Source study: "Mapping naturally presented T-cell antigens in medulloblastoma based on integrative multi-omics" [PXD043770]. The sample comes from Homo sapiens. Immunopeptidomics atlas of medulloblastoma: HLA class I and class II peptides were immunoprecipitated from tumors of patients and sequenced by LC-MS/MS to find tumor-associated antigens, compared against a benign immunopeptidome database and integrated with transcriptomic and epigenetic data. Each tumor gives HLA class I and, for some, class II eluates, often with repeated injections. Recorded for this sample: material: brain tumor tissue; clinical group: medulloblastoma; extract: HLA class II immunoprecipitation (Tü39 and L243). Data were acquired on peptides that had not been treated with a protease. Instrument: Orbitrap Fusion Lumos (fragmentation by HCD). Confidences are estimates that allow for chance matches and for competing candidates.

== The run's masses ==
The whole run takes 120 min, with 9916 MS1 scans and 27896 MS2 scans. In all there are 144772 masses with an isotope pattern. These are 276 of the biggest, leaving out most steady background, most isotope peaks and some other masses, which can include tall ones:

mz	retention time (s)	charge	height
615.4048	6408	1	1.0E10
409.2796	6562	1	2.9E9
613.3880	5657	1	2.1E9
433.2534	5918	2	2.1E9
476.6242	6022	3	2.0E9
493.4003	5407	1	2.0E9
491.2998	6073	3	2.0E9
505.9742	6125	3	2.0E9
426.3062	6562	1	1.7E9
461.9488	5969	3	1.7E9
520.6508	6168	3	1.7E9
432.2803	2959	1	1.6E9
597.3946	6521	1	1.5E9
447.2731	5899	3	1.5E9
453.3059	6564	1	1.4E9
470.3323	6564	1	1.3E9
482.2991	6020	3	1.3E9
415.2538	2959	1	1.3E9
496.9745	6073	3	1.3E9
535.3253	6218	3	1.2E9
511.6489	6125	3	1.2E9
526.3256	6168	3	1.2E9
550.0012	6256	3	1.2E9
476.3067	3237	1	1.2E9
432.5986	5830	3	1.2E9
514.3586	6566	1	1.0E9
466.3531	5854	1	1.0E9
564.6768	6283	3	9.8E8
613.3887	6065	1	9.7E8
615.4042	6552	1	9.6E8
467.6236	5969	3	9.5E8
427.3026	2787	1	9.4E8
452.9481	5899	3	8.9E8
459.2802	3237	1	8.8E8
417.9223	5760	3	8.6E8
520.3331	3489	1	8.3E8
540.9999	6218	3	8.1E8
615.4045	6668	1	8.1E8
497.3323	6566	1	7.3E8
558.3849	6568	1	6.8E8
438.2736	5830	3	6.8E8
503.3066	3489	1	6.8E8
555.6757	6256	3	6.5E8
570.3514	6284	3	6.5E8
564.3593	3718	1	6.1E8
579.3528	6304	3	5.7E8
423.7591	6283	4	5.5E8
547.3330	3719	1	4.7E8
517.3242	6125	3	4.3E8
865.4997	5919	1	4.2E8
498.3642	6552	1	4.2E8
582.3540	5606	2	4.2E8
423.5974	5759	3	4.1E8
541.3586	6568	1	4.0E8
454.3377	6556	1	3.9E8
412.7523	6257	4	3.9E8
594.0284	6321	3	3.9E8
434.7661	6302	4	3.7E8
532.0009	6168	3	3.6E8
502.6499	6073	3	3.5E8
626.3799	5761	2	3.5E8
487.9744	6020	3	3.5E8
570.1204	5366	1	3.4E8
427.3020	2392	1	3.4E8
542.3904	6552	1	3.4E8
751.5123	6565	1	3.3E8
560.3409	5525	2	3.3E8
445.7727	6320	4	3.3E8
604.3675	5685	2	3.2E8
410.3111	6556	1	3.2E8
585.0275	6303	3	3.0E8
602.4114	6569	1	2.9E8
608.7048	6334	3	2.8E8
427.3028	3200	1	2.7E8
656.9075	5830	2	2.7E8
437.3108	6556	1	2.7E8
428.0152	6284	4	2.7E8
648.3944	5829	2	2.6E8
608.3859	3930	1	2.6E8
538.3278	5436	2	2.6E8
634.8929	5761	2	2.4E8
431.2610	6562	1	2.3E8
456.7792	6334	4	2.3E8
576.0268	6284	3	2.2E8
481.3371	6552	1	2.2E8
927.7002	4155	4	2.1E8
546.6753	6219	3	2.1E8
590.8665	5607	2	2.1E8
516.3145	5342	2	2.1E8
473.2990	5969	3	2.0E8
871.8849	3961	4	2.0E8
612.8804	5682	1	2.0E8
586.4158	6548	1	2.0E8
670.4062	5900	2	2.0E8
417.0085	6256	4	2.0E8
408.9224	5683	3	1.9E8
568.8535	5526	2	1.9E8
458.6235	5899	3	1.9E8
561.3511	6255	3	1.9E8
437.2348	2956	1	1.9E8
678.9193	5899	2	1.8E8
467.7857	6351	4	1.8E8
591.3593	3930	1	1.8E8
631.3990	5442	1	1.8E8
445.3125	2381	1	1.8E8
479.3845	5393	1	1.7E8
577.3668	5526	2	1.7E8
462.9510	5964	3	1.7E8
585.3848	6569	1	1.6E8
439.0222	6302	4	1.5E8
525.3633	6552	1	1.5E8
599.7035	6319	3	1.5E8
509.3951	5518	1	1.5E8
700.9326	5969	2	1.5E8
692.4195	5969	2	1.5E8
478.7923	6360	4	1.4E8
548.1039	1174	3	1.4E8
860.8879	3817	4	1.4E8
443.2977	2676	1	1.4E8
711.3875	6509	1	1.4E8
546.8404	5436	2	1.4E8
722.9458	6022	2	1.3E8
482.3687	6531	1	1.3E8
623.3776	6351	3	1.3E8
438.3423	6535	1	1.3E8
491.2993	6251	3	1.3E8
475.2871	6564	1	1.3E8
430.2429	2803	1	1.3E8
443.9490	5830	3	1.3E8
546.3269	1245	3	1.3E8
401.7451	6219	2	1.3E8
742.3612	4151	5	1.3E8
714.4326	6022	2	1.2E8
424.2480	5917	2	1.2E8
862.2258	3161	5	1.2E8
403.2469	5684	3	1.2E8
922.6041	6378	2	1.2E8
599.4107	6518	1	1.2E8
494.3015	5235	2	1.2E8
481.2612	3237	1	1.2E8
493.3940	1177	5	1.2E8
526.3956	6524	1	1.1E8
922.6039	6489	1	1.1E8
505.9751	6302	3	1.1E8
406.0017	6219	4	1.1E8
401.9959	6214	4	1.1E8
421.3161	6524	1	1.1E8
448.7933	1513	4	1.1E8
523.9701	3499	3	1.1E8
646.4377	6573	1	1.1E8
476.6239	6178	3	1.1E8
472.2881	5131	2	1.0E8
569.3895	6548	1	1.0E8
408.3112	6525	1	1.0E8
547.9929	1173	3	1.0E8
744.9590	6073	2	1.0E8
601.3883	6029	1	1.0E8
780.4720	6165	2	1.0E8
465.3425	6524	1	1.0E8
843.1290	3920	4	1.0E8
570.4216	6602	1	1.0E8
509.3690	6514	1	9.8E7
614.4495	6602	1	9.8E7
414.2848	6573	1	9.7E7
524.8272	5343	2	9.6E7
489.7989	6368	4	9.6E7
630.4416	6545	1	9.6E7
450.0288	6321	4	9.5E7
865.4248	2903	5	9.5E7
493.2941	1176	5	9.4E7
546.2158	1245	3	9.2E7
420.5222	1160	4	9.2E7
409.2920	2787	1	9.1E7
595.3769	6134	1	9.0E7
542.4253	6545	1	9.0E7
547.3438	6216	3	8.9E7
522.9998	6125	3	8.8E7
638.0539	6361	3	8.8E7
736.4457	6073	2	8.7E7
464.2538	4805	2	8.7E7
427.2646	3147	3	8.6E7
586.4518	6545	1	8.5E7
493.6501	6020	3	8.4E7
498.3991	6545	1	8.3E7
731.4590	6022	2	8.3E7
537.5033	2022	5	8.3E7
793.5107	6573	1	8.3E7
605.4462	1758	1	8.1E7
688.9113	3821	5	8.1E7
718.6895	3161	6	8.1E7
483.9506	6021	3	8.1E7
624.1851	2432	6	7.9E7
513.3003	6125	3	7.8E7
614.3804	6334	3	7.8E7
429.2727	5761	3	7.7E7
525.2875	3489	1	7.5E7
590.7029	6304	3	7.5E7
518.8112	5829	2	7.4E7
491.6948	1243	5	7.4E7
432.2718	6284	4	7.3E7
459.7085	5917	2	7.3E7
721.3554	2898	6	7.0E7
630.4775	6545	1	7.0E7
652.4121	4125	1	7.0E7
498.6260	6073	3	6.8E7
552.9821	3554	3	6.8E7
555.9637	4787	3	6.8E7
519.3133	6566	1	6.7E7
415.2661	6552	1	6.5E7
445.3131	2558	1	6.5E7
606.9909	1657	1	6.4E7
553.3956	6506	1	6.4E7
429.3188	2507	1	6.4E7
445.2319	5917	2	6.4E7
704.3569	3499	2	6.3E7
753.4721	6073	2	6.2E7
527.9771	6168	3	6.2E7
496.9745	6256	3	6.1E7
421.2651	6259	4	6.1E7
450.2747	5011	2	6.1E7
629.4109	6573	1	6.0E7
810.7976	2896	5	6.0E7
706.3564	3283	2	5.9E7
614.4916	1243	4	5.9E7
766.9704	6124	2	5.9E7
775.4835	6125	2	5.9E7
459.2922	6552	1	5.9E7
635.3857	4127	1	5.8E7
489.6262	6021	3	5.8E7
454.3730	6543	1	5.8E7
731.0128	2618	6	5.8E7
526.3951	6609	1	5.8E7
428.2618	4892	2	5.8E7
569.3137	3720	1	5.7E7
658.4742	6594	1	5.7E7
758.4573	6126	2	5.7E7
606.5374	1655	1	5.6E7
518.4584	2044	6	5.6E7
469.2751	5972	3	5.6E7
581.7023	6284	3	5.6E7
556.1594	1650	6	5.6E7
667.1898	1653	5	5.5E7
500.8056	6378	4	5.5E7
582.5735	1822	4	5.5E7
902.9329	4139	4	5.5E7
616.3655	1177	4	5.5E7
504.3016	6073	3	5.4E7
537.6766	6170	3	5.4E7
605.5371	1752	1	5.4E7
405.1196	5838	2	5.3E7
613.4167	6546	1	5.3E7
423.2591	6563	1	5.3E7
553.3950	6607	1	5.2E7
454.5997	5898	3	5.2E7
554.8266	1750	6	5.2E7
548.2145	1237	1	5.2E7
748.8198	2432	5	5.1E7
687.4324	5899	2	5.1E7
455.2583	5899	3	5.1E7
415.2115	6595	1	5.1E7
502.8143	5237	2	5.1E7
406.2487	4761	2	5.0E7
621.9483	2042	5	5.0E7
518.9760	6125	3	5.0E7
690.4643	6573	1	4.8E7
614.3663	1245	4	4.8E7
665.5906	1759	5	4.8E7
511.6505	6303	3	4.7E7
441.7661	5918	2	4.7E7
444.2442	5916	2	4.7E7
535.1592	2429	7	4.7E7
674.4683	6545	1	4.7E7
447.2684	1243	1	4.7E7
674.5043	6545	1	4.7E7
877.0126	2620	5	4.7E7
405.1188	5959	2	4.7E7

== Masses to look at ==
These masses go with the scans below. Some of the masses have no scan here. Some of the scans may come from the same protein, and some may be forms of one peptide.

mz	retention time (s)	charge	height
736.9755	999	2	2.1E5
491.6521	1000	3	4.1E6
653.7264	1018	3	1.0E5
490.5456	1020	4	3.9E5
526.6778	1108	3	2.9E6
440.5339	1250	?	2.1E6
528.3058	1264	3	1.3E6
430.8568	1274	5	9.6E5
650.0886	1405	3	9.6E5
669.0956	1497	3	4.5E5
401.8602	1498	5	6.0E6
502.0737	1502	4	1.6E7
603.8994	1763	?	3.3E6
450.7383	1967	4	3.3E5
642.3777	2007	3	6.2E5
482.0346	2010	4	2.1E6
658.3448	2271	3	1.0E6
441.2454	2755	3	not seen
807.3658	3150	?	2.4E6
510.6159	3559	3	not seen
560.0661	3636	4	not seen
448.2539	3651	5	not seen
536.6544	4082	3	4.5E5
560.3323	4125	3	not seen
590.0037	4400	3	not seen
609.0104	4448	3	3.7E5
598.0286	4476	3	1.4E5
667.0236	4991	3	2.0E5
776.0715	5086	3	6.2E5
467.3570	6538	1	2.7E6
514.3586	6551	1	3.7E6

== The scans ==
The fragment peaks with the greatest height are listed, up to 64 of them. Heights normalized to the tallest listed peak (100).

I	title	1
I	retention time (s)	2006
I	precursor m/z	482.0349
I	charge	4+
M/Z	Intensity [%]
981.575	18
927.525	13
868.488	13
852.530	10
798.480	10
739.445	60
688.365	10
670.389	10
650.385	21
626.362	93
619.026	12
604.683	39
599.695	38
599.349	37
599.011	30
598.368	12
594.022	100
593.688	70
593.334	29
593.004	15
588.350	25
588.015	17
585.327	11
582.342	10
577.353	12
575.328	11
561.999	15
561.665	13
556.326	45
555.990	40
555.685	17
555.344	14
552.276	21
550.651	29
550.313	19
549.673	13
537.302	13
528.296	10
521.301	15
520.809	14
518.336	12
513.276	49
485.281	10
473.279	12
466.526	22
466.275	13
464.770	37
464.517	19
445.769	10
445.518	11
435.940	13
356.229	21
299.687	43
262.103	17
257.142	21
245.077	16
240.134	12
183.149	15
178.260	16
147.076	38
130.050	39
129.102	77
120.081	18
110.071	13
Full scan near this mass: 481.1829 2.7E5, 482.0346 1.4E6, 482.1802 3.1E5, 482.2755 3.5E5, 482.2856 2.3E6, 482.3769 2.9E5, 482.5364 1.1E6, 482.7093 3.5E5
Peaks accounted for: y1 +Q at 147.076, y2 +D at 262.103, y6 at 688.365, y9^2+ +EKK at 537.302, y11^2+ +LL at 650.385, y14^3+ +RDI at 561.999, y15^3+ +Q at 604.683, b4 at 513.276, b4^2+ at 257.142, b5 +I at 626.362, b6 +L at 739.445, b7 +L at 852.530, b8 +E at 981.575, b15^3+ at 593.688, y1-NH3 at 130.050, y2-NH3 at 245.077, y8-NH3 at 927.525, y9-H2O^2+ at 528.296, y10-NH3^2+ at 585.327, a4 at 485.281, a5 at 598.368, b15^3+ iso1 at 594.022
Sequence: IQRDILLEKKKVAQDQ
Estimated confidence: very high, 99%

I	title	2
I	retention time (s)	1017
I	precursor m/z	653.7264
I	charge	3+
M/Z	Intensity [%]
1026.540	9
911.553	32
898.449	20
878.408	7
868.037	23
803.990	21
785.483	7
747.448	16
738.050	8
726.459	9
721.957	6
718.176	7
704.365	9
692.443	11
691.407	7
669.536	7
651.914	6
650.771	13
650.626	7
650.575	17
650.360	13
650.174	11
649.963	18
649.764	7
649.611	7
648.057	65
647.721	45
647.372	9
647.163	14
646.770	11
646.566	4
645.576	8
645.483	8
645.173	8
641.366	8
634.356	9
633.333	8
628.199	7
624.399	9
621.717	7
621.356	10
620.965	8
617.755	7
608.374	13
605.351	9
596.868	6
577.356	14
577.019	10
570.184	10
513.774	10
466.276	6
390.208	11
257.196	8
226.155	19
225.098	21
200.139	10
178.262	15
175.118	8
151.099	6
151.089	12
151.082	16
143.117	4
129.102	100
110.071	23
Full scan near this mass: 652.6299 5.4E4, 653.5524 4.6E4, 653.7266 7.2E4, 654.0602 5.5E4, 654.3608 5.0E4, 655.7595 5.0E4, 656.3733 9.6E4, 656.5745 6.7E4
Peaks accounted for: y1 +R at 175.118, y3 +SQ at 390.208, y5 +KD at 633.333, y6 +A at 704.365, y8 +GH at 898.449, y9 +K at 1026.540, y9^2+ at 513.774, y13^2+ at 747.448, y14^2+ +I at 803.990, y15^2+ +K at 868.037, y16^2+ +S at 911.553, b2 +HS at 225.098, b4 +KI at 466.276, b6 +II at 692.443, b14^2+ at 785.483, precursor-H2O^3+ at 647.721, int. AK at 200.139, int. KK at 257.196, imm(H) at 110.071, precursor-H2O^3+ iso1 at 648.057
Sequence: HSKIIIIKKGHAKDSQR
Estimated confidence: very high, 99%

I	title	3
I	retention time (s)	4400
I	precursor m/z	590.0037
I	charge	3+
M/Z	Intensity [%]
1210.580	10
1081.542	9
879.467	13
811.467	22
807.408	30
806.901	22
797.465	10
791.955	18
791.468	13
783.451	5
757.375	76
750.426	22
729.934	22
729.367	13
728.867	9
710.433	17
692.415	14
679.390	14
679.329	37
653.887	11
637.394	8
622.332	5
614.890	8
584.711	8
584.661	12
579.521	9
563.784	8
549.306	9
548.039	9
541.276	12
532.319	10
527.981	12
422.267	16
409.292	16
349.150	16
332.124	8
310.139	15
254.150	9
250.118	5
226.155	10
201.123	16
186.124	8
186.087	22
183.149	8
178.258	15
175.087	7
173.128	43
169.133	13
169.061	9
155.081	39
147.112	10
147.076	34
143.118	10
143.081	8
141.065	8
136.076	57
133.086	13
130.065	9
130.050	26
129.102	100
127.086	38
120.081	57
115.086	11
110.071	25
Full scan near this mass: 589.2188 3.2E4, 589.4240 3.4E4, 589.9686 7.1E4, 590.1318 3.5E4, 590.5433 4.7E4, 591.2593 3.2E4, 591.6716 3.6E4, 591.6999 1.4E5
Peaks accounted for: y1 +Q at 147.076, y2 +Y at 310.139, y10^2+ at 653.887, y11^2+ +I at 710.433, y12^2+ +Y at 791.955, b2 +AN at 186.087, b3 +Y at 349.150, b12^2+ at 729.934, b13^2+ +Y at 811.467, y1-NH3 at 130.050, y12-NH3^2+ at 783.451, b2-NH3 at 169.061, b3-NH3 at 332.124, imm(Y) at 136.076
Sequence: ANYIKILRKMLNYQ
Estimated confidence: high, 90%

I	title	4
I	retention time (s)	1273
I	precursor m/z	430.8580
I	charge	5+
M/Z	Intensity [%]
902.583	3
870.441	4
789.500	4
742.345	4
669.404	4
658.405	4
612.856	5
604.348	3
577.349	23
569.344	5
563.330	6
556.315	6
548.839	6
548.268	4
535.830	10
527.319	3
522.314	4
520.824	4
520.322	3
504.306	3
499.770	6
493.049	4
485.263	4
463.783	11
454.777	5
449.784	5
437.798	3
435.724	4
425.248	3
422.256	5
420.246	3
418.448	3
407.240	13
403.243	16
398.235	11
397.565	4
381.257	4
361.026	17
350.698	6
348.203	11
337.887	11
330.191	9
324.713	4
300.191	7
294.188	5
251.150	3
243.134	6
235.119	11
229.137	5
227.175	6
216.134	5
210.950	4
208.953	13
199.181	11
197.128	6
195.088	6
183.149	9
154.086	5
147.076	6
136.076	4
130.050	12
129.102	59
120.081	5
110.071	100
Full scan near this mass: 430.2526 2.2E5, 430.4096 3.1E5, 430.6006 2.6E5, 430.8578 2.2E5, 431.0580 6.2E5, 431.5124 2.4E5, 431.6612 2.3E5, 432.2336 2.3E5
Peaks accounted for: y1 +Q at 147.076, y5 at 548.268, y7 +GH at 742.345, y8 +K at 870.441, y8^2+ at 435.724, y9^2+ +K at 499.770, y10^2+ +I at 556.315, y11^2+ +I at 612.856, y12^2+ +I at 669.404, b2 +HP at 235.119, b3 +L at 348.203, b4 +H at 485.263, b4^2+ at 243.134, b6^2+ +SK at 350.698, b7^2+ +I at 407.240, b8^2+ +I at 463.783, b9^2+ +I at 520.322, y1-NH3 at 130.050, y11-NH3^2+ at 604.348, b3-H2O at 330.191, b7-H2O^2+ at 398.235, b8-H2O^2+ at 454.777, int. GH at 195.088, int. II-CO at 199.181, int. SK at 216.134, int. II at 227.175, int. LH at 251.150, int. PLHSK at 563.330, imm(H) at 110.071, b9^2+ iso1 at 520.824
Sequence: HPLHSKIIIIKKGHAKDSQ
Estimated confidence: very high, 99%

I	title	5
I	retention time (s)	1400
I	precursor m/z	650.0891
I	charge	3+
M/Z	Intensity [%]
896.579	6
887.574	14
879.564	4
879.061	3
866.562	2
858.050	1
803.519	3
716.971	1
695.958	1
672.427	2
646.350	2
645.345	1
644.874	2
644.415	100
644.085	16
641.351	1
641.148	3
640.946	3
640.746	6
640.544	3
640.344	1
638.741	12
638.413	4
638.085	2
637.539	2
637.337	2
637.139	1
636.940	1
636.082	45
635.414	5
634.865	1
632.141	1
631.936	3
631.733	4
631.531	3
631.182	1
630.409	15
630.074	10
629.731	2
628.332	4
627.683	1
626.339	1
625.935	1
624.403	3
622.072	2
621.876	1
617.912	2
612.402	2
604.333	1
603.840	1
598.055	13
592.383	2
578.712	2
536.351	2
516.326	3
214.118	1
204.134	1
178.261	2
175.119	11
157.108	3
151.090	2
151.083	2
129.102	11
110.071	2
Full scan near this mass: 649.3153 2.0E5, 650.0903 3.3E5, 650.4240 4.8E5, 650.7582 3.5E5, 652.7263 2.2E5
Peaks accounted for: y1 +R at 175.119, y5 at 516.326, y6 +R at 672.427, y14^2+ at 803.519, y15^3+ +K at 578.712, b6 at 624.403, b12^2+ at 716.971, b16^2+ at 887.574, y1-H2O at 157.108, b11-NH3^2+ at 630.409, b16-NH3^2+ at 879.061, precursor-H2O^3+ at 644.085, precursor-NH3^3+ at 644.415, int. GGV at 214.118, b16-NH3^2+ iso1 at 879.564
Sequence: ITKPAIRRLARRGGVKR
Estimated confidence: high, 90%

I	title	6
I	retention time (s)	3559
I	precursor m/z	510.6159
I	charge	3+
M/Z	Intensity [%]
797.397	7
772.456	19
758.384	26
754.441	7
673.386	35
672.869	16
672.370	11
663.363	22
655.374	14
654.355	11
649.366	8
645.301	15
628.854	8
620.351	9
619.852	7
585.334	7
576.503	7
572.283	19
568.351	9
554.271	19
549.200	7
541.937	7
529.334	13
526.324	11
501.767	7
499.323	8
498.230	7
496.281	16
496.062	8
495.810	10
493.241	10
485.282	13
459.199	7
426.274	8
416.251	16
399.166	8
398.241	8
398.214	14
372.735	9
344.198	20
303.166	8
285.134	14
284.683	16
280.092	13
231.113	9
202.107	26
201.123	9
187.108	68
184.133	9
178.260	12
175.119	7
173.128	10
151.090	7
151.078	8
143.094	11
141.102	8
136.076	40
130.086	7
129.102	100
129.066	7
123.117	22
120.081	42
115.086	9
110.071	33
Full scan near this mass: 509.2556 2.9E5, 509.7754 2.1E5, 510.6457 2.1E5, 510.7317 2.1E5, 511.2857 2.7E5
Peaks accounted for: y2 +PA at 187.108, y5 +HSS at 498.230, y6 +F at 645.301, y7 +L at 758.384, b3 +SSK at 303.166, b4 +L at 416.251, b5 +L at 529.334, b7 +SG at 673.386, b8 +V at 772.456, b11^2+ +LFH at 585.334, b12^2+ +S at 628.854, b13^2+ +S at 672.370, b4-H2O at 398.241, b7-H2O at 655.374, b8-H2O at 754.441, b12-H2O^2+ at 619.852, b13-H2O^2+ at 663.363, int. FHSS at 459.199, imm(H) at 110.071, imm(F) at 120.081, b12-H2O^2+ iso1 at 620.351, b13^2+ iso1 at 672.869
Sequence: SSKLLSGVLFHSSPA
Estimated confidence: very high, 99%

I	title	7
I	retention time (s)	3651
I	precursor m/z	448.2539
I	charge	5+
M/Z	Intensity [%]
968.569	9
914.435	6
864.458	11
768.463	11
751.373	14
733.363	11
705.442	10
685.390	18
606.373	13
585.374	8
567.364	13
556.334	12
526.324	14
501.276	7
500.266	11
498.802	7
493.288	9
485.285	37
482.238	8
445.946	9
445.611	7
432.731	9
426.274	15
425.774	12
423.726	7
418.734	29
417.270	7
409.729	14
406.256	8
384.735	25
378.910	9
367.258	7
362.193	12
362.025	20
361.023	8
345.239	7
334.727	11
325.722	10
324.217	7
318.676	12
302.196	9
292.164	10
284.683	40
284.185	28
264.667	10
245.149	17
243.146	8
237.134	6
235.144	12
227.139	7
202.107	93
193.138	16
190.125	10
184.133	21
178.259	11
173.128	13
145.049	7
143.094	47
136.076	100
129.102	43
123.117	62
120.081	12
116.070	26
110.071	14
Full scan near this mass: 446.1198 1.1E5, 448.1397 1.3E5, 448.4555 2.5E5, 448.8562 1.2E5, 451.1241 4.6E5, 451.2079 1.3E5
Peaks accounted for: y1 +P at 116.070, y9^2+ at 556.334, b4 at 501.276, b6 +YS at 751.373, b7 +I at 864.458, b7^2+ at 432.731, b6-H2O at 733.363, b7-H2O^2+ at 423.726, imm(H) at 110.071, imm(Y) at 136.076
Sequence: RKESYSIYVYKVLKQVHP
Estimated confidence: high, 90%

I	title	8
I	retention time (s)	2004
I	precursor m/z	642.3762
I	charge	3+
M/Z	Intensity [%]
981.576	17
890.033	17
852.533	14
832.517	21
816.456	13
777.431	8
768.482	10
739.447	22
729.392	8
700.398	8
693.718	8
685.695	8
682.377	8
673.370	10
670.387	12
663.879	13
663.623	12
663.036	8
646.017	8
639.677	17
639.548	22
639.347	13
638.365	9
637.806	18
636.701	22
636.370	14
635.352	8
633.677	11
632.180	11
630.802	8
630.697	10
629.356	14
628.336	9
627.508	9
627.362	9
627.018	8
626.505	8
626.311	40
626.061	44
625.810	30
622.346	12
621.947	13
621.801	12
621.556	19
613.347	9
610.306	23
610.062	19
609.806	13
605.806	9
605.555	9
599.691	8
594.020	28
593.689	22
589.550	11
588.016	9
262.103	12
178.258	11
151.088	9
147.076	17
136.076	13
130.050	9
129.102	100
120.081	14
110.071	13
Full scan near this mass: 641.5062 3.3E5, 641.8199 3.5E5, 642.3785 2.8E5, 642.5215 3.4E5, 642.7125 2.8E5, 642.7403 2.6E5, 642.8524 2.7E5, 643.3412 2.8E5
Same neutral mass as scan 1, in a different charge state and at about the same time. The peaks in common include scan 1's b6, b7, b8, y1 and y2.
Peaks accounted for: y1 +Q at 147.076, y2 +D at 262.103, y7 at 816.456, b6 at 739.447, b7 +L at 852.533, b8 +E at 981.576, b13^2+ at 768.482, b14^2+ +Q at 832.517, b15^2+ +D at 890.033, y1-NH3 at 130.050, precursor-H2O^3+ at 636.370, precursor-NH3^3+ at 636.701
Sequence: IQRDILLEKKKVAQDQ
Estimated confidence: high, 90%

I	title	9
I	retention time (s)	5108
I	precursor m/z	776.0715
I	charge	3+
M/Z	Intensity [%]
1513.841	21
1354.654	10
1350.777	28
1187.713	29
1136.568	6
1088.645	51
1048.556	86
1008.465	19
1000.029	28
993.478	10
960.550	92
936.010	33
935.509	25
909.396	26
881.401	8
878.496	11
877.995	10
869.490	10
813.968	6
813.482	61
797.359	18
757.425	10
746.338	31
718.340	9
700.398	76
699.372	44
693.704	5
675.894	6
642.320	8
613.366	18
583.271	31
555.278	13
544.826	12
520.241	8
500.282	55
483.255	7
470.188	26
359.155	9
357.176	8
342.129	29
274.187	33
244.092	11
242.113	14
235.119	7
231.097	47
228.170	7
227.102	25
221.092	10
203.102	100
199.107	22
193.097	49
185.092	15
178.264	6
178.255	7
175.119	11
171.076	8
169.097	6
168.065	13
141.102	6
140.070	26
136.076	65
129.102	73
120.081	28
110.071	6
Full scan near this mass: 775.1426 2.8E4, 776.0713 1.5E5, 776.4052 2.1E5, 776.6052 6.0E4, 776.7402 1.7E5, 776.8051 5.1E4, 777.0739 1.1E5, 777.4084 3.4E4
Peaks accounted for: y1 +R at 175.119, y2 +V at 274.187, y4 +PE at 500.282, y5 +L at 613.366, y6 +S at 700.398, y7 +L at 813.482, y8 +F at 960.550, y9 +K at 1088.645, y9^2+ at 544.826, y10 +V at 1187.713, y11 +Y at 1350.777, y11^2+ at 675.894, y12 +Y at 1513.841, y12^2+ at 757.425, y13^2+ +L at 813.968, y14^2+ +Q at 877.995, y15^2+ +D at 935.509, y16^2+ +E at 1000.029, y17^2+ +P at 1048.556, y17^3+ at 699.372, b2 +TE at 231.097, y4-NH3 at 483.255, y14-NH3^2+ at 869.490, a2 at 203.102, int. EP-CO at 199.107, int. EP at 227.102, int. VK at 228.170, int. DQ at 244.092, int. PED at 342.129, int. DQL at 357.176, int. PEDQ at 470.188, int. DQLY at 520.241, int. PEDQL at 583.271, int. PEDQLY at 746.338, imm(F) at 120.081, imm(Y) at 136.076, y14^2+ iso1 at 878.496, y15^2+ iso1 at 936.010
Sequence: TEPEDQLYYVKFLSLPEVR
Estimated confidence: very high, 99%

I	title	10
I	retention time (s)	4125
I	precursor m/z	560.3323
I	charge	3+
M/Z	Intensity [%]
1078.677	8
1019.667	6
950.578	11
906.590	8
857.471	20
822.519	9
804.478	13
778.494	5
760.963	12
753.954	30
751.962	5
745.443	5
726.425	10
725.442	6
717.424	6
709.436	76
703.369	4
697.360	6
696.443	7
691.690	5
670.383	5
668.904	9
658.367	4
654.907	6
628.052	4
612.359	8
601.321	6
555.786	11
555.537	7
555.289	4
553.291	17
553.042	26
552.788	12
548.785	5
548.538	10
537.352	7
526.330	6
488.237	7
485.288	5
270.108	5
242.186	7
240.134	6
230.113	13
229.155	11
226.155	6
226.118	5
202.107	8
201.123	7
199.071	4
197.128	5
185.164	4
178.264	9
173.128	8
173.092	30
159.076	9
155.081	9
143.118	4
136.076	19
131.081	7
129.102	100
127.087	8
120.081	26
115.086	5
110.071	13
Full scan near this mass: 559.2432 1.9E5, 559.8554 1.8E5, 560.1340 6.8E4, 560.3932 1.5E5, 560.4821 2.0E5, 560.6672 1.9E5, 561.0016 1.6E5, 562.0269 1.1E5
Peaks accounted for: y2 +PG at 173.092, y3 +G at 230.113, y7 at 709.436, y8 +I at 822.519, y9 +Q at 950.578, y10 +K at 1078.677, y13^2+ +SLI at 696.443, y14^2+ +E at 760.963, y15^2+ +S at 804.478, b2 +AS at 159.076, b5 +ESL at 488.237, b6 +I at 601.321, b8 +KQ at 857.471, b11^2+ +IPR at 612.359, b12^2+ +I at 668.904, b13^2+ +L at 725.442, b14^2+ +G at 753.954, y2-H2O at 155.081, y14-H2O^2+ at 751.962, b3-H2O at 270.108, b14-NH3^2+ at 745.443, a2 at 131.081, int. PRILG at 537.352
Sequence: ASESLIKQIPRILGPG
Estimated confidence: very high, 99%

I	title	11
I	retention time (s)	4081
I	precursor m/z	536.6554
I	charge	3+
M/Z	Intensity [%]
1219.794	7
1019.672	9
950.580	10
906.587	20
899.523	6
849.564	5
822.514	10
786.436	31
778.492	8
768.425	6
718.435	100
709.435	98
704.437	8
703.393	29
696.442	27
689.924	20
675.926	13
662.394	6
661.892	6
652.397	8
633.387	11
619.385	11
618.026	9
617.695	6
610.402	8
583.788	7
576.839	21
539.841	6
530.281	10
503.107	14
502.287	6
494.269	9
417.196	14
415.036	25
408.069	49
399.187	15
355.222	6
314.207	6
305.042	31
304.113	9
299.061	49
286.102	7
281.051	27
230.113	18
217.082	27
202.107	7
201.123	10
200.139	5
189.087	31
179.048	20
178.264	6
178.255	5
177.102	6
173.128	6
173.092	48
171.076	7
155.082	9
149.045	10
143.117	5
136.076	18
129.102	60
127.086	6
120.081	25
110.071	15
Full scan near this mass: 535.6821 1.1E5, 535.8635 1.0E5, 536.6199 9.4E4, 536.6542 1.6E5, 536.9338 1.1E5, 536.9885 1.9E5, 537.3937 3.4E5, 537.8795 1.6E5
Compared with scan 10, the neutral mass is about 71.03 Da lighter. The peaks in common include that scan's y2, y3, y7, y8, y9 and y13^2+. Moved by the same mass, divided by the ion's charge: scan 10's b5 to 417.196 (b4 here), b6 to 530.281 (b5 here), b8 to 786.436 (b7 here), b11^2+ to 576.839 (b10^2+ here), b12^2+ to 633.387 (b11^2+ here).
Peaks accounted for: y2 +PG at 173.092, y3 +G at 230.113, y7 at 709.435, y7^2+ at 355.222, y8 +I at 822.514, y9 +Q at 950.580, y10^2+ +K at 539.841, y13^2+ +SLI at 696.442, b2 +SE at 217.082, b3 +S at 304.113, b4 +L at 417.196, b5 +I at 530.281, b7 +KQ at 786.436, b8 +I at 899.523, b10^2+ +PR at 576.839, b11^2+ +I at 633.387, b12^2+ +L at 689.924, b13^2+ +G at 718.435, y2-H2O at 155.082, b3-H2O at 286.102, b4-H2O at 399.187, b7-H2O at 768.425, a2 at 189.087, a5 at 502.287, int. SL-CO at 173.128, int. SL at 201.123, int. SLI at 314.207
Sequence: SESLIKQIPRILGPG
Estimated confidence: very high, 99%

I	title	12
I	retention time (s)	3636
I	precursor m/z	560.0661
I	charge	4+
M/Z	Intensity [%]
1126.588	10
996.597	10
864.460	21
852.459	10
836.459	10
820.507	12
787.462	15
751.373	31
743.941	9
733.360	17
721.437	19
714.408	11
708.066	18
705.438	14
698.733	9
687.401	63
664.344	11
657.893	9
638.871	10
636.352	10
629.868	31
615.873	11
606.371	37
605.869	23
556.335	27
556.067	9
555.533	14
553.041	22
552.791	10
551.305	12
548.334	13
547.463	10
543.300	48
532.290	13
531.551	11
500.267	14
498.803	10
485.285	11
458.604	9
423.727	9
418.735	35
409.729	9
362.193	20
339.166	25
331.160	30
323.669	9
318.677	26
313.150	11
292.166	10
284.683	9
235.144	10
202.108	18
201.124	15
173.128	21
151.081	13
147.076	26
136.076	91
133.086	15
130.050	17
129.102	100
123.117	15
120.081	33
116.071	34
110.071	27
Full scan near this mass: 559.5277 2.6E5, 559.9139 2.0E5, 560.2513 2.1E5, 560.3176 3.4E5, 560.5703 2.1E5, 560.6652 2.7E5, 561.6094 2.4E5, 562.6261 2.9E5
Same neutral mass as scan 7, at another charge and at about the same time. The peaks in common include scan 7's b6, b7, y1 and y9^2+.
Peaks accounted for: y1 +P at 116.071, y6 at 721.437, y7 +V at 820.507, y9^2+ +YK at 556.335, y10^2+ +V at 605.869, y11^2+ +Y at 687.401, y11^3+ at 458.604, y12^2+ +I at 743.941, y13^2+ +S at 787.462, b5 at 664.344, b6 +S at 751.373, b7 +I at 864.460, b9 +YV at 1126.588, b17^3+ at 708.066, b5-H2O^2+ at 323.669, b6-H2O at 733.360, b7-H2O^2+ at 423.727, a7 at 836.459, imm(H) at 110.071, imm(Y) at 136.076
Sequence: RKESYSIYVYKVLKQVHP
Estimated confidence: high, 90%

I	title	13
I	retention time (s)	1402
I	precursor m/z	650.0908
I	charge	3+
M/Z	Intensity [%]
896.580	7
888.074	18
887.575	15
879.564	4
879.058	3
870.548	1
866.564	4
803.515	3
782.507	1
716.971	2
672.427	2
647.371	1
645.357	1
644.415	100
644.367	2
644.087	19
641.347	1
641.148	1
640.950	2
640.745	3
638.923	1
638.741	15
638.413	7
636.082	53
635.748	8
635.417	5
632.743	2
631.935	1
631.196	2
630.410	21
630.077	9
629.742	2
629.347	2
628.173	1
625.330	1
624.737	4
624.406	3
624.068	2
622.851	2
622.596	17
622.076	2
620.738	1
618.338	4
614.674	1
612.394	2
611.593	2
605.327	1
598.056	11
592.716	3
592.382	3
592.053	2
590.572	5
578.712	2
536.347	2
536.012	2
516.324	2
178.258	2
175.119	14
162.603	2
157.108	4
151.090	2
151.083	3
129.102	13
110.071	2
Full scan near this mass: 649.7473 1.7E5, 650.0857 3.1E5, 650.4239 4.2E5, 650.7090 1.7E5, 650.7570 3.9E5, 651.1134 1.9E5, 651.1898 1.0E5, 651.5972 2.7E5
The same precursor as scan 5 and at about the same time. Shared peaks include that scan's b6, b12^2+, b16^2+, y1, y5, y6, y14^2+ and y15^3+.
Peaks accounted for: y1 +R at 175.119, y5 at 516.324, y6 +R at 672.427, y14^2+ at 803.515, y14^3+ at 536.012, y15^3+ +K at 578.712, y16^3+ +T at 612.394, b6 at 624.406, b11^2+ at 638.923, b12^2+ +R at 716.971, b16^2+ at 887.575, y1-H2O at 157.108, b11-NH3^2+ at 630.410, b16-NH3^2+ at 879.058, precursor-H2O^3+ at 644.087, precursor-NH3^3+ at 644.415, y14^3+ iso1 at 536.347, b16-NH3^2+ iso1 at 879.564, b16^2+ iso1 at 888.074
Sequence: ITKPAIRRLARRGGVKR
Estimated confidence: high, 90%

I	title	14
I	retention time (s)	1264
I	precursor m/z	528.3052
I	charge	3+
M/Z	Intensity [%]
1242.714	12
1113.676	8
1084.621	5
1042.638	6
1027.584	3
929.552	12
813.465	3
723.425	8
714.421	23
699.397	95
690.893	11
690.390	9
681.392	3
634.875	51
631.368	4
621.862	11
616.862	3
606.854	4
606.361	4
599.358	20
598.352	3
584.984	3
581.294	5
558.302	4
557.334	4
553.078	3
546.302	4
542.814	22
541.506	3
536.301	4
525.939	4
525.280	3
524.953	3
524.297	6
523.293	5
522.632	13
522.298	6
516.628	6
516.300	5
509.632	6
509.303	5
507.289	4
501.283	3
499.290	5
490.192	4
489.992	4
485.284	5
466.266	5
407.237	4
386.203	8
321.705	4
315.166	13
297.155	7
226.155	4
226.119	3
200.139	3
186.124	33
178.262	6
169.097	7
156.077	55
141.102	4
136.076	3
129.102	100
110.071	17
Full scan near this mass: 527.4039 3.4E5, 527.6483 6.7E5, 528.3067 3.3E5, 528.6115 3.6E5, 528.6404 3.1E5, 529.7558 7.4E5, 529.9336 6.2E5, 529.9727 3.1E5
Peaks accounted for: y1 +H at 156.077, y7 at 813.465, y7^2+ at 407.237, y11^2+ at 599.358, y12^2+ +A at 634.875, y13^2+ +E at 699.397, b2 +GK at 186.124, b3 +E at 315.166, b4 +A at 386.203, b5 +I at 499.290, b10^2+ at 507.289, b11 +A at 1084.621, b11^2+ at 542.814, b12^2+ +K at 606.854, b14^2+ +SK at 714.421, y13-H2O^2+ at 690.390, b2-NH3 at 169.097, b3-H2O at 297.155, precursor-H2O^3+ at 522.298, precursor-NH3^3+ at 522.632, int. AK at 200.139, imm(H) at 110.071, y13-H2O^2+ iso1 at 690.893
Sequence: GKEAISALSRAKSKH
Estimated confidence: very high, 99%

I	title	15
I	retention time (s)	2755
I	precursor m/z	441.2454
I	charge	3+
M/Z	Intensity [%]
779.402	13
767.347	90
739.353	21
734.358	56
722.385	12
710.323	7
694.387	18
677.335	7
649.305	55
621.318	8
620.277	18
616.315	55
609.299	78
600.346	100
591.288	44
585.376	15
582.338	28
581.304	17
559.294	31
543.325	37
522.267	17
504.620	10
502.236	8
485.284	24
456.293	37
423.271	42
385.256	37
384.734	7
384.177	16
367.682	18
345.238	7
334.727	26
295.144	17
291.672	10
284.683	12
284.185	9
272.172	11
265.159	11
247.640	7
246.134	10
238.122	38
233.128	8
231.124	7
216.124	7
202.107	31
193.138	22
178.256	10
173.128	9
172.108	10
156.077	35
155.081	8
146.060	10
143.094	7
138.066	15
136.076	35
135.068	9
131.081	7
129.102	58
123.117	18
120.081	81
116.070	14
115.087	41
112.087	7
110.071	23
Peaks accounted for: y1 +P at 116.070, y2 +R at 272.172, y3 +L at 385.256, y4 +A at 456.293, y5 +S at 543.325, y6 +G at 600.346, b4 at 522.267, b5 +S at 609.299, b6 +L at 722.385, b7 +G at 779.402, y6-H2O at 582.338, y6-H2O^2+ at 291.672, b5-H2O at 591.288, a5 at 581.304, a6 at 694.387, imm(R-NH3) at 112.087, imm(Y) at 136.076
Sequence: TRTYSLGSALRP
Estimated confidence: very high, 99%

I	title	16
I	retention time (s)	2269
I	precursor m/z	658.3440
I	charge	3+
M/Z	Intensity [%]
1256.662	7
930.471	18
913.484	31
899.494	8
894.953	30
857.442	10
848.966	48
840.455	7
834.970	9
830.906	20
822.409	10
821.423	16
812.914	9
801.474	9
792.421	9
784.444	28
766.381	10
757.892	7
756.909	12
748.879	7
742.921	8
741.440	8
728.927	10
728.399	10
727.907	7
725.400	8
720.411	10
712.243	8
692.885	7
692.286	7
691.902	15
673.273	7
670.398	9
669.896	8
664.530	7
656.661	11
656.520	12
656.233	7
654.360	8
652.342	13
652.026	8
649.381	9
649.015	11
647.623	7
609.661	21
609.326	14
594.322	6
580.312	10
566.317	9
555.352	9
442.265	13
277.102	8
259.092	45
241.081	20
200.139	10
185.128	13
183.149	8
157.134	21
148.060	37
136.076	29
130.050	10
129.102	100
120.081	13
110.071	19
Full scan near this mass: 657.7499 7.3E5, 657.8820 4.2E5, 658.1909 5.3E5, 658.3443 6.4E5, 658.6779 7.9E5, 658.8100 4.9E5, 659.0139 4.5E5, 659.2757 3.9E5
Peaks accounted for: y1 +E at 148.060, y2 +E at 277.102, y13^2+ at 766.381, y14^2+ +E at 830.906, y15^2+ +K at 894.953, y16^2+ +A at 930.471, b2 +LA at 185.128, b4 +KE at 442.265, b5 +L at 555.352, b12^2+ at 691.902, b13^2+ +G at 720.411, b14^2+ +Q at 784.444, b15^2+ +E at 848.966, b16^2+ +E at 913.484, y1-H2O at 130.050, y2-H2O at 259.092, b15-NH3^2+ at 840.455, a2 at 157.134, precursor-H2O^3+ at 652.342, int. AK at 200.139
Sequence: LAKELTAEKRLEGQEEE
Estimated confidence: very high, 99%

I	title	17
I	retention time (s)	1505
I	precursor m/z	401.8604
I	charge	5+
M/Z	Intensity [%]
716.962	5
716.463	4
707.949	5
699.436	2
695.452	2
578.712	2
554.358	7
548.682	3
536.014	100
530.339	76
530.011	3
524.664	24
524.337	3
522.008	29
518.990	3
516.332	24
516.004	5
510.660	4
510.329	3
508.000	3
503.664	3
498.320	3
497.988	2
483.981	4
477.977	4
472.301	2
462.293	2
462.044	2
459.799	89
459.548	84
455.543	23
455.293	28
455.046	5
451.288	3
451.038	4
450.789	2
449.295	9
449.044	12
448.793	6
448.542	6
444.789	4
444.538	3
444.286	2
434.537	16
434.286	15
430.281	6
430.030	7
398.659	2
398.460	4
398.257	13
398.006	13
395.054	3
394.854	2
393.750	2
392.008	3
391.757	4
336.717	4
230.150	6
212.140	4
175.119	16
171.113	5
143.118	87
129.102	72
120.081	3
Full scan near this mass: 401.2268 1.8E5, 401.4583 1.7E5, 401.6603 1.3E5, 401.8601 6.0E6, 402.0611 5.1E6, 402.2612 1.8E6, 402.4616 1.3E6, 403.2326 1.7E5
Relative to scan 13, the neutral mass is about 57.02 Da heavier. Shared peaks include that scan's y1, y14^3+ and y15^3+.
Peaks accounted for: y1 +R at 175.119, y6^2+ at 336.717, y13^3+ at 503.664, y14^3+ +P at 536.014, y15^3+ +K at 578.712, b2 +GI at 171.113, y9-NH3^2+ at 498.320, a2 at 143.118, precursor-H2O^5+ at 398.257, precursor-NH3^5+ at 398.460, precursor-NH3^5+ iso1 at 398.659
Sequence: GITKPAIRRLARRGGVKR
Estimated confidence: high, 90%

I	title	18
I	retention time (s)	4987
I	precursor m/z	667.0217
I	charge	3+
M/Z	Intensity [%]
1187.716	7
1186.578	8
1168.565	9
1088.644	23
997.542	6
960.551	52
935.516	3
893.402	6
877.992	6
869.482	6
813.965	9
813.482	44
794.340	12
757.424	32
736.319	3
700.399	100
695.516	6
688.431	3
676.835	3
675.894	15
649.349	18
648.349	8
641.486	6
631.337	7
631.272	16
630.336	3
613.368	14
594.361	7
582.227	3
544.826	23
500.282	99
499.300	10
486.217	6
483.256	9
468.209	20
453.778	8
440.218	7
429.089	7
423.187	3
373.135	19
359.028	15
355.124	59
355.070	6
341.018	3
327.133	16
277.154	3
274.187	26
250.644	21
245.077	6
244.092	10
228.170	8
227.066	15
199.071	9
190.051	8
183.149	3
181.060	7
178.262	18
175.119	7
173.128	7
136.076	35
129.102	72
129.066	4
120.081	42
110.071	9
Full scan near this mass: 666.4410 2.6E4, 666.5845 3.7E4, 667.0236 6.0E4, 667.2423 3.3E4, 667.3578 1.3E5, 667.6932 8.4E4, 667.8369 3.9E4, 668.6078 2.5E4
Compared with scan 9, the neutral mass is about 327.15 Da lighter. Recurring here: that scan's y9, y9^2+, y10, y11^2+, y12^2+, y13^2+, y14^2+ and y15^2+.
Peaks accounted for: y1 +R at 175.119, y2 +V at 274.187, y4 +PE at 500.282, y4^2+ at 250.644, y5 +L at 613.368, y6 +S at 700.399, y7 +L at 813.482, y8 +F at 960.551, y9 +K at 1088.644, y9^2+ at 544.826, y10 +V at 1187.716, y10^2+ at 594.361, y11^2+ +Y at 675.894, y12^2+ +Y at 757.424, y13^2+ +L at 813.965, y14^2+ +Q at 877.992, y15^2+ +D at 935.516, b2 +ED at 245.077, b3 +Q at 373.135, b4 +L at 486.217, b9 at 1186.578, y4-NH3 at 483.256, y14-NH3^2+ at 869.482, b2-H2O at 227.066, b3-H2O at 355.124, b4-H2O at 468.209, b5-H2O at 631.272, b6-H2O at 794.340, b7-H2O at 893.402, b9-H2O at 1168.565, int. VK at 228.170, int. DQ at 244.092, int. LY at 277.154, int. YY at 327.133, int. LYY at 440.218, imm(F) at 120.081, imm(Y) at 136.076
Sequence: EDQLYYVKFLSLPEVR
Estimated confidence: very high, 99%

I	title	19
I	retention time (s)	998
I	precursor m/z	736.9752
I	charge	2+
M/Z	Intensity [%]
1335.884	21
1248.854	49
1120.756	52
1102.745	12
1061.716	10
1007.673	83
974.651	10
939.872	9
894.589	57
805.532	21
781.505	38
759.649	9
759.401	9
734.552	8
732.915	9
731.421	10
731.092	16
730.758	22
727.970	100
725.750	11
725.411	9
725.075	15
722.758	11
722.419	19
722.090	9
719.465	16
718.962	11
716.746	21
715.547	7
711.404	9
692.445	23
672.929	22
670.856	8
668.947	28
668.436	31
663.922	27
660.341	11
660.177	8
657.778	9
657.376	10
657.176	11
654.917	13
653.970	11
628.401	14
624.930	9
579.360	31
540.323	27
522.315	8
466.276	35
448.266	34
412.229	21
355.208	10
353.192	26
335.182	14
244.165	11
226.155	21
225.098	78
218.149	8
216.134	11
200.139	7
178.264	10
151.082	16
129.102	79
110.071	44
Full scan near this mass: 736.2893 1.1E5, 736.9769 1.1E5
Against scan 2, the neutral mass is about 486.22 Da lighter. The peaks in common include that scan's b2, b4 and b6. Shifted by that mass, divided by the ion's charge: that scan's y6 to 218.149 (y2 here), y8 to 412.229 (y4 here), y9 to 540.323 (y5 here), y15^2+ to 624.930 (y11^2+ here).
Peaks accounted for: y2 +AK at 218.149, y3 +H at 355.208, y4 +G at 412.229, y5 +K at 540.323, y7 +IK at 781.505, y8 +I at 894.589, y9 +I at 1007.673, y10 +I at 1120.756, y11 +K at 1248.854, y11^2+ at 624.930, y12 +S at 1335.884, b2 +HS at 225.098, b3 +K at 353.192, b4 +I at 466.276, b5 +I at 579.360, b6 +I at 692.445, b7 +I at 805.532, b9 +KK at 1061.716, b11^2+ +GH at 628.401, b12^2+ +A at 663.922, y1-H2O at 129.102, y2-H2O at 200.139, b3-H2O at 335.182, b4-H2O at 448.266, b12-H2O^2+ at 654.917, precursor-H2O^2+ at 727.970, int. SK at 216.134, imm(H) at 110.071
Sequence: HSKIIIIKKGHAK
Estimated confidence: very high, 99%

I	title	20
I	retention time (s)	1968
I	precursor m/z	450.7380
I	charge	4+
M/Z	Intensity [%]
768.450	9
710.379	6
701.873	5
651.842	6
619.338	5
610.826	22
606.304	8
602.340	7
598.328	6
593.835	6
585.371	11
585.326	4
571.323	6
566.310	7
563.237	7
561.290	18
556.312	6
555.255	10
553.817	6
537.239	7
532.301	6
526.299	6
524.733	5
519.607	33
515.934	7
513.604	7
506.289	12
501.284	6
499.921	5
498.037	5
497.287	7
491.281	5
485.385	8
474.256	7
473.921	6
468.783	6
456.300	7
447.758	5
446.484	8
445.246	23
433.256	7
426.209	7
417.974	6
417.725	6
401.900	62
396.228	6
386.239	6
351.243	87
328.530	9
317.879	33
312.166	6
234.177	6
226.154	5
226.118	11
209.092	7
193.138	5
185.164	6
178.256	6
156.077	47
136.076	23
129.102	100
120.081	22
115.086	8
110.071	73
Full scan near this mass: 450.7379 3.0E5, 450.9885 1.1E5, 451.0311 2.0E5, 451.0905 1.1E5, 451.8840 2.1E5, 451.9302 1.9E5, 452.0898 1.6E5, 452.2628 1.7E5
Peaks accounted for: y1 +H at 156.077, y3 +GV at 312.166, y4 +N at 426.209, y5 +E at 555.255, y12^2+ at 710.379, y12^3+ at 473.921, y13^3+ +H at 519.607, b8^2+ at 506.289, b13^3+ at 515.934, y5-H2O at 537.239, b2-H2O at 226.118, b8-H2O^2+ at 497.287, precursor-NH3^4+ at 446.484, imm(H) at 110.071, imm(F) at 120.081, y12^3+ iso1 at 474.256
Sequence: DKHTIRFIPHENGVH
Estimated confidence: very high, 99%

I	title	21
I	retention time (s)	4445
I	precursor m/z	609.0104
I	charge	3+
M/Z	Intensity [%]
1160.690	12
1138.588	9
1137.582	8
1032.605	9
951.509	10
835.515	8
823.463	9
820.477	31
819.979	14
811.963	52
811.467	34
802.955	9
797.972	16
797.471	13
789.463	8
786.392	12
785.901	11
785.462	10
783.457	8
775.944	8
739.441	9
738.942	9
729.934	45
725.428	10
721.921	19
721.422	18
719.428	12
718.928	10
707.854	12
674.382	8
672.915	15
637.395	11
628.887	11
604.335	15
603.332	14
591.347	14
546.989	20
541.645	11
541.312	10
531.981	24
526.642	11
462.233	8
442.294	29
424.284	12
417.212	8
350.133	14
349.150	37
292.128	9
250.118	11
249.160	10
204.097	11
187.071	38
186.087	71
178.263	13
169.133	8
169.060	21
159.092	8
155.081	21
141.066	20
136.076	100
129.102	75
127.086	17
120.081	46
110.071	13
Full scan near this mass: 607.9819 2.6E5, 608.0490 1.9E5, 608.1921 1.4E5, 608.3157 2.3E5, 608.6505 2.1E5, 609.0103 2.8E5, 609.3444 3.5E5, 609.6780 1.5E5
Compared with scan 3, this peptide measures about 57.02 Da heavier. Recurring here: scan 3's b2, b3, b12^2+ and b13^2+. Shifted by that mass, divided by the ion's charge: scan 3's y1 to 204.097 (y2 here), y11^2+ to 738.942 (y12^2+ here), y12^2+ to 820.477 (y13^2+ here).
Peaks accounted for: y2 +QG at 204.097, y12^2+ at 738.942, y13^2+ +Y at 820.477, b2 +AN at 186.087, b3 +Y at 349.150, b4 +I at 462.233, b11^2+ at 672.915, b12^2+ +N at 729.934, b13^2+ +Y at 811.467, y2-NH3 at 187.071, y3-NH3 at 350.133, y13-NH3^2+ at 811.963, b2-NH3 at 169.060, b12-NH3^2+ at 721.422, b13-NH3^2+ at 802.955, precursor-NH3^3+ at 603.332, int. YQ at 292.128, imm(Y) at 136.076, b12-NH3^2+ iso1 at 721.921, y12^2+ iso1 at 739.441
Sequence: ANYIKILRKMLNYQG
Estimated confidence: high, 90%

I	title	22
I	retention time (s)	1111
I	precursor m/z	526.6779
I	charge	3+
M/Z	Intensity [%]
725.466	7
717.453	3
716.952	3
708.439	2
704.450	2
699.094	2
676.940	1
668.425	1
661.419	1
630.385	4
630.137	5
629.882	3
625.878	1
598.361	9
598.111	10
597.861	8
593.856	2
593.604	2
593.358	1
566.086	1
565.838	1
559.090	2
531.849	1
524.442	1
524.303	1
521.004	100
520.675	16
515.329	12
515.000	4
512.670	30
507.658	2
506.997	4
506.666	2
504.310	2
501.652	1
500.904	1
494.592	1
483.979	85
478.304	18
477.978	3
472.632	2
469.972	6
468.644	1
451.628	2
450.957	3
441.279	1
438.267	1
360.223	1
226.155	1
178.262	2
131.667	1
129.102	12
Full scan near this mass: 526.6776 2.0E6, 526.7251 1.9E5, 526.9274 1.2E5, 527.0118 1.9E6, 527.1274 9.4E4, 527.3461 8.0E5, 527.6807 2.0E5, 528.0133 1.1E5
Peaks accounted for: y4 at 360.223, y12^2+ at 676.940, y12^3+ at 451.628, y13^2+ +P at 725.466, y13^3+ at 483.979, b2 +KP at 226.155, b9^2+ at 531.849, y1-H2O at 129.102, y12-NH3^2+ at 668.425, y13-NH3^2+ at 716.952, precursor-H2O^3+ at 520.675, precursor-NH3^3+ at 521.004, y13-NH3^2+ iso1 at 717.453
Sequence: KPAIRRLARRGGVK
Estimated confidence: high, 90%

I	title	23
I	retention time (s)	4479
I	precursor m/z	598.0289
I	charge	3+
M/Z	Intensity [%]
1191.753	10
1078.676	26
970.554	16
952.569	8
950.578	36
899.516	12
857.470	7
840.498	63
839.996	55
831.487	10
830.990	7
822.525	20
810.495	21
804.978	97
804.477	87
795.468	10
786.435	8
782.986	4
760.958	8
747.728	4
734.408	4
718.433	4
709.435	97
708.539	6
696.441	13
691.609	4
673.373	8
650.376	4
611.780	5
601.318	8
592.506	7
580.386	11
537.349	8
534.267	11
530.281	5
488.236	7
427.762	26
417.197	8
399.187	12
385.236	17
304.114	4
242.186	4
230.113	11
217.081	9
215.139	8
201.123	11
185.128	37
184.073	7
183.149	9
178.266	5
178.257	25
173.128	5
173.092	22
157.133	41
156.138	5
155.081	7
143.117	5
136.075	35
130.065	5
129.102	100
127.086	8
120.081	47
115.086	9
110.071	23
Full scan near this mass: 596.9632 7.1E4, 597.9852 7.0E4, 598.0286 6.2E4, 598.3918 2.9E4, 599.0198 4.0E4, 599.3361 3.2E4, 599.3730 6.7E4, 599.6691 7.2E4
Relative to scan 10, this peptide measures about 113.09 Da heavier. Recurring here: that scan's y3, y7, y8, y9, y10, y13^2+, y14^2+ and y15^2+. Shifted by that mass, divided by the ion's charge: scan 10's b5 to 601.318 (b6 here), b8 to 970.554 (b9 here), b14^2+ to 810.495 (b15^2+ here).
Peaks accounted for: y2 +PG at 173.092, y3 +G at 230.113, y7 at 709.435, y8 +I at 822.525, y9 +Q at 950.578, y10 +K at 1078.676, y11 +I at 1191.753, y13^2+ +SL at 696.441, y14^2+ +E at 760.958, y15^2+ +S at 804.477, y16^2+ +A at 839.996, b2 +LA at 185.128, b5 +SES at 488.236, b6 +L at 601.318, b9 +IKQ at 970.554, b15^2+ at 810.495, y2-H2O at 155.081, y15-H2O^2+ at 795.468, y16-H2O^2+ at 830.990, y16-NH3^2+ at 831.487, a2 at 157.133, int. SL-CO at 173.128, int. SL at 201.123, int. SE at 217.081, int. IK at 242.186, int. SES at 304.114, int. SESL at 417.197, int. PRILG at 537.349, y15^2+ iso1 at 804.978, y16^2+ iso1 at 840.498
Sequence: LASESLIKQIPRILGPG
Estimated confidence: very high, 99%

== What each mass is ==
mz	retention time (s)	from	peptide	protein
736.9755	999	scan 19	HSKIIIIKKGHAK	IGFBP3
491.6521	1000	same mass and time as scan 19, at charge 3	HSKIIIIKKGHAK	IGFBP3
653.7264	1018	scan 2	HSKIIIIKKGHAKDSQR	IGFBP3
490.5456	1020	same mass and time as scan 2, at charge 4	HSKIIIIKKGHAKDSQR	IGFBP3
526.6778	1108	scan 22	KPAIRRLARRGGVK	H4C1
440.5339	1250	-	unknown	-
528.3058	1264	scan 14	GKEAISALSRAKSKH	XYLT1
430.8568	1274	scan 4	HPLHSKIIIIKKGHAKDSQ	IGFBP3
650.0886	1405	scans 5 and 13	ITKPAIRRLARRGGVKR	H4C1
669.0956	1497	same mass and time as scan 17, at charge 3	GITKPAIRRLARRGGVKR	H4C1
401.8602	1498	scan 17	GITKPAIRRLARRGGVKR	H4C1
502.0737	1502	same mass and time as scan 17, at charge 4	GITKPAIRRLARRGGVKR	H4C1
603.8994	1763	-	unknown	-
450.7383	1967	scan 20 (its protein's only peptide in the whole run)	DKHTIRFIPHENGVH	FLNC (rests on one peptide)
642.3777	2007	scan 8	IQRDILLEKKKVAQDQ	MAN1A1
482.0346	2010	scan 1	IQRDILLEKKKVAQDQ	MAN1A1
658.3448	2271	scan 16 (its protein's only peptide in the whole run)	LAKELTAEKRLEGQEEE	CHGA (rests on one peptide)
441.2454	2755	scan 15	TRTYSLGSALRP	VIM
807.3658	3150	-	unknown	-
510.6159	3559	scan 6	SSKLLSGVLFHSSPA	MAN1A1
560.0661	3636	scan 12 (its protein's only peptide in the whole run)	RKESYSIYVYKVLKQVHP	H2BC11 (or a close relative) (rests on one peptide)
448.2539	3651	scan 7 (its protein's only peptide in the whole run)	RKESYSIYVYKVLKQVHP	H2BC11 (or a close relative) (rests on one peptide)
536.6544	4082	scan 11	SESLIKQIPRILGPG	RPL10A
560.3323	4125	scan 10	ASESLIKQIPRILGPG	RPL10A
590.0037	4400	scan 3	ANYIKILRKMLNYQ	GALC
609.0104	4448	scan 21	ANYIKILRKMLNYQG	GALC
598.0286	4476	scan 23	LASESLIKQIPRILGPG	RPL10A
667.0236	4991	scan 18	EDQLYYVKFLSLPEVR	CPVL
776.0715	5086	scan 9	TEPEDQLYYVKFLSLPEVR	CPVL
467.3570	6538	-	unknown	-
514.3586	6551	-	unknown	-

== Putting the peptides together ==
- Scans 1, 6 and 8: 2 peptides of Mannosyl-oligosaccharide 1,2-alpha-mannosidase IA (MAN1A1, P33908). These scans cover residues 65-79 and 146-161 of its 653 residues.
- Scans 2, 4 and 19: 3 peptides of Insulin-like growth factor-binding protein 3 (IGFBP3, P17936). These scans cover residues 166-185 of its 291 residues.
- Scans 3 and 21: 2 peptides of Galactocerebrosidase (GALC, P54803). These scans cover residues 203-217 of its 685 residues.
- Scans 5, 13, 17 and 22: 3 peptides of Histone H4 (H4C1, P62805). These scans cover residues 29-46 of its 103 residues.
- Scans 9 and 18: 2 peptides of Probable serine carboxypeptidase CPVL (CPVL, Q9H3G5). These scans cover residues 321-339 of its 476 residues.
- Scans 10, 11 and 23: 3 peptides of Large ribosomal subunit protein uL1 (RPL10A, P62906). These scans cover residues 111-127 of its 217 residues.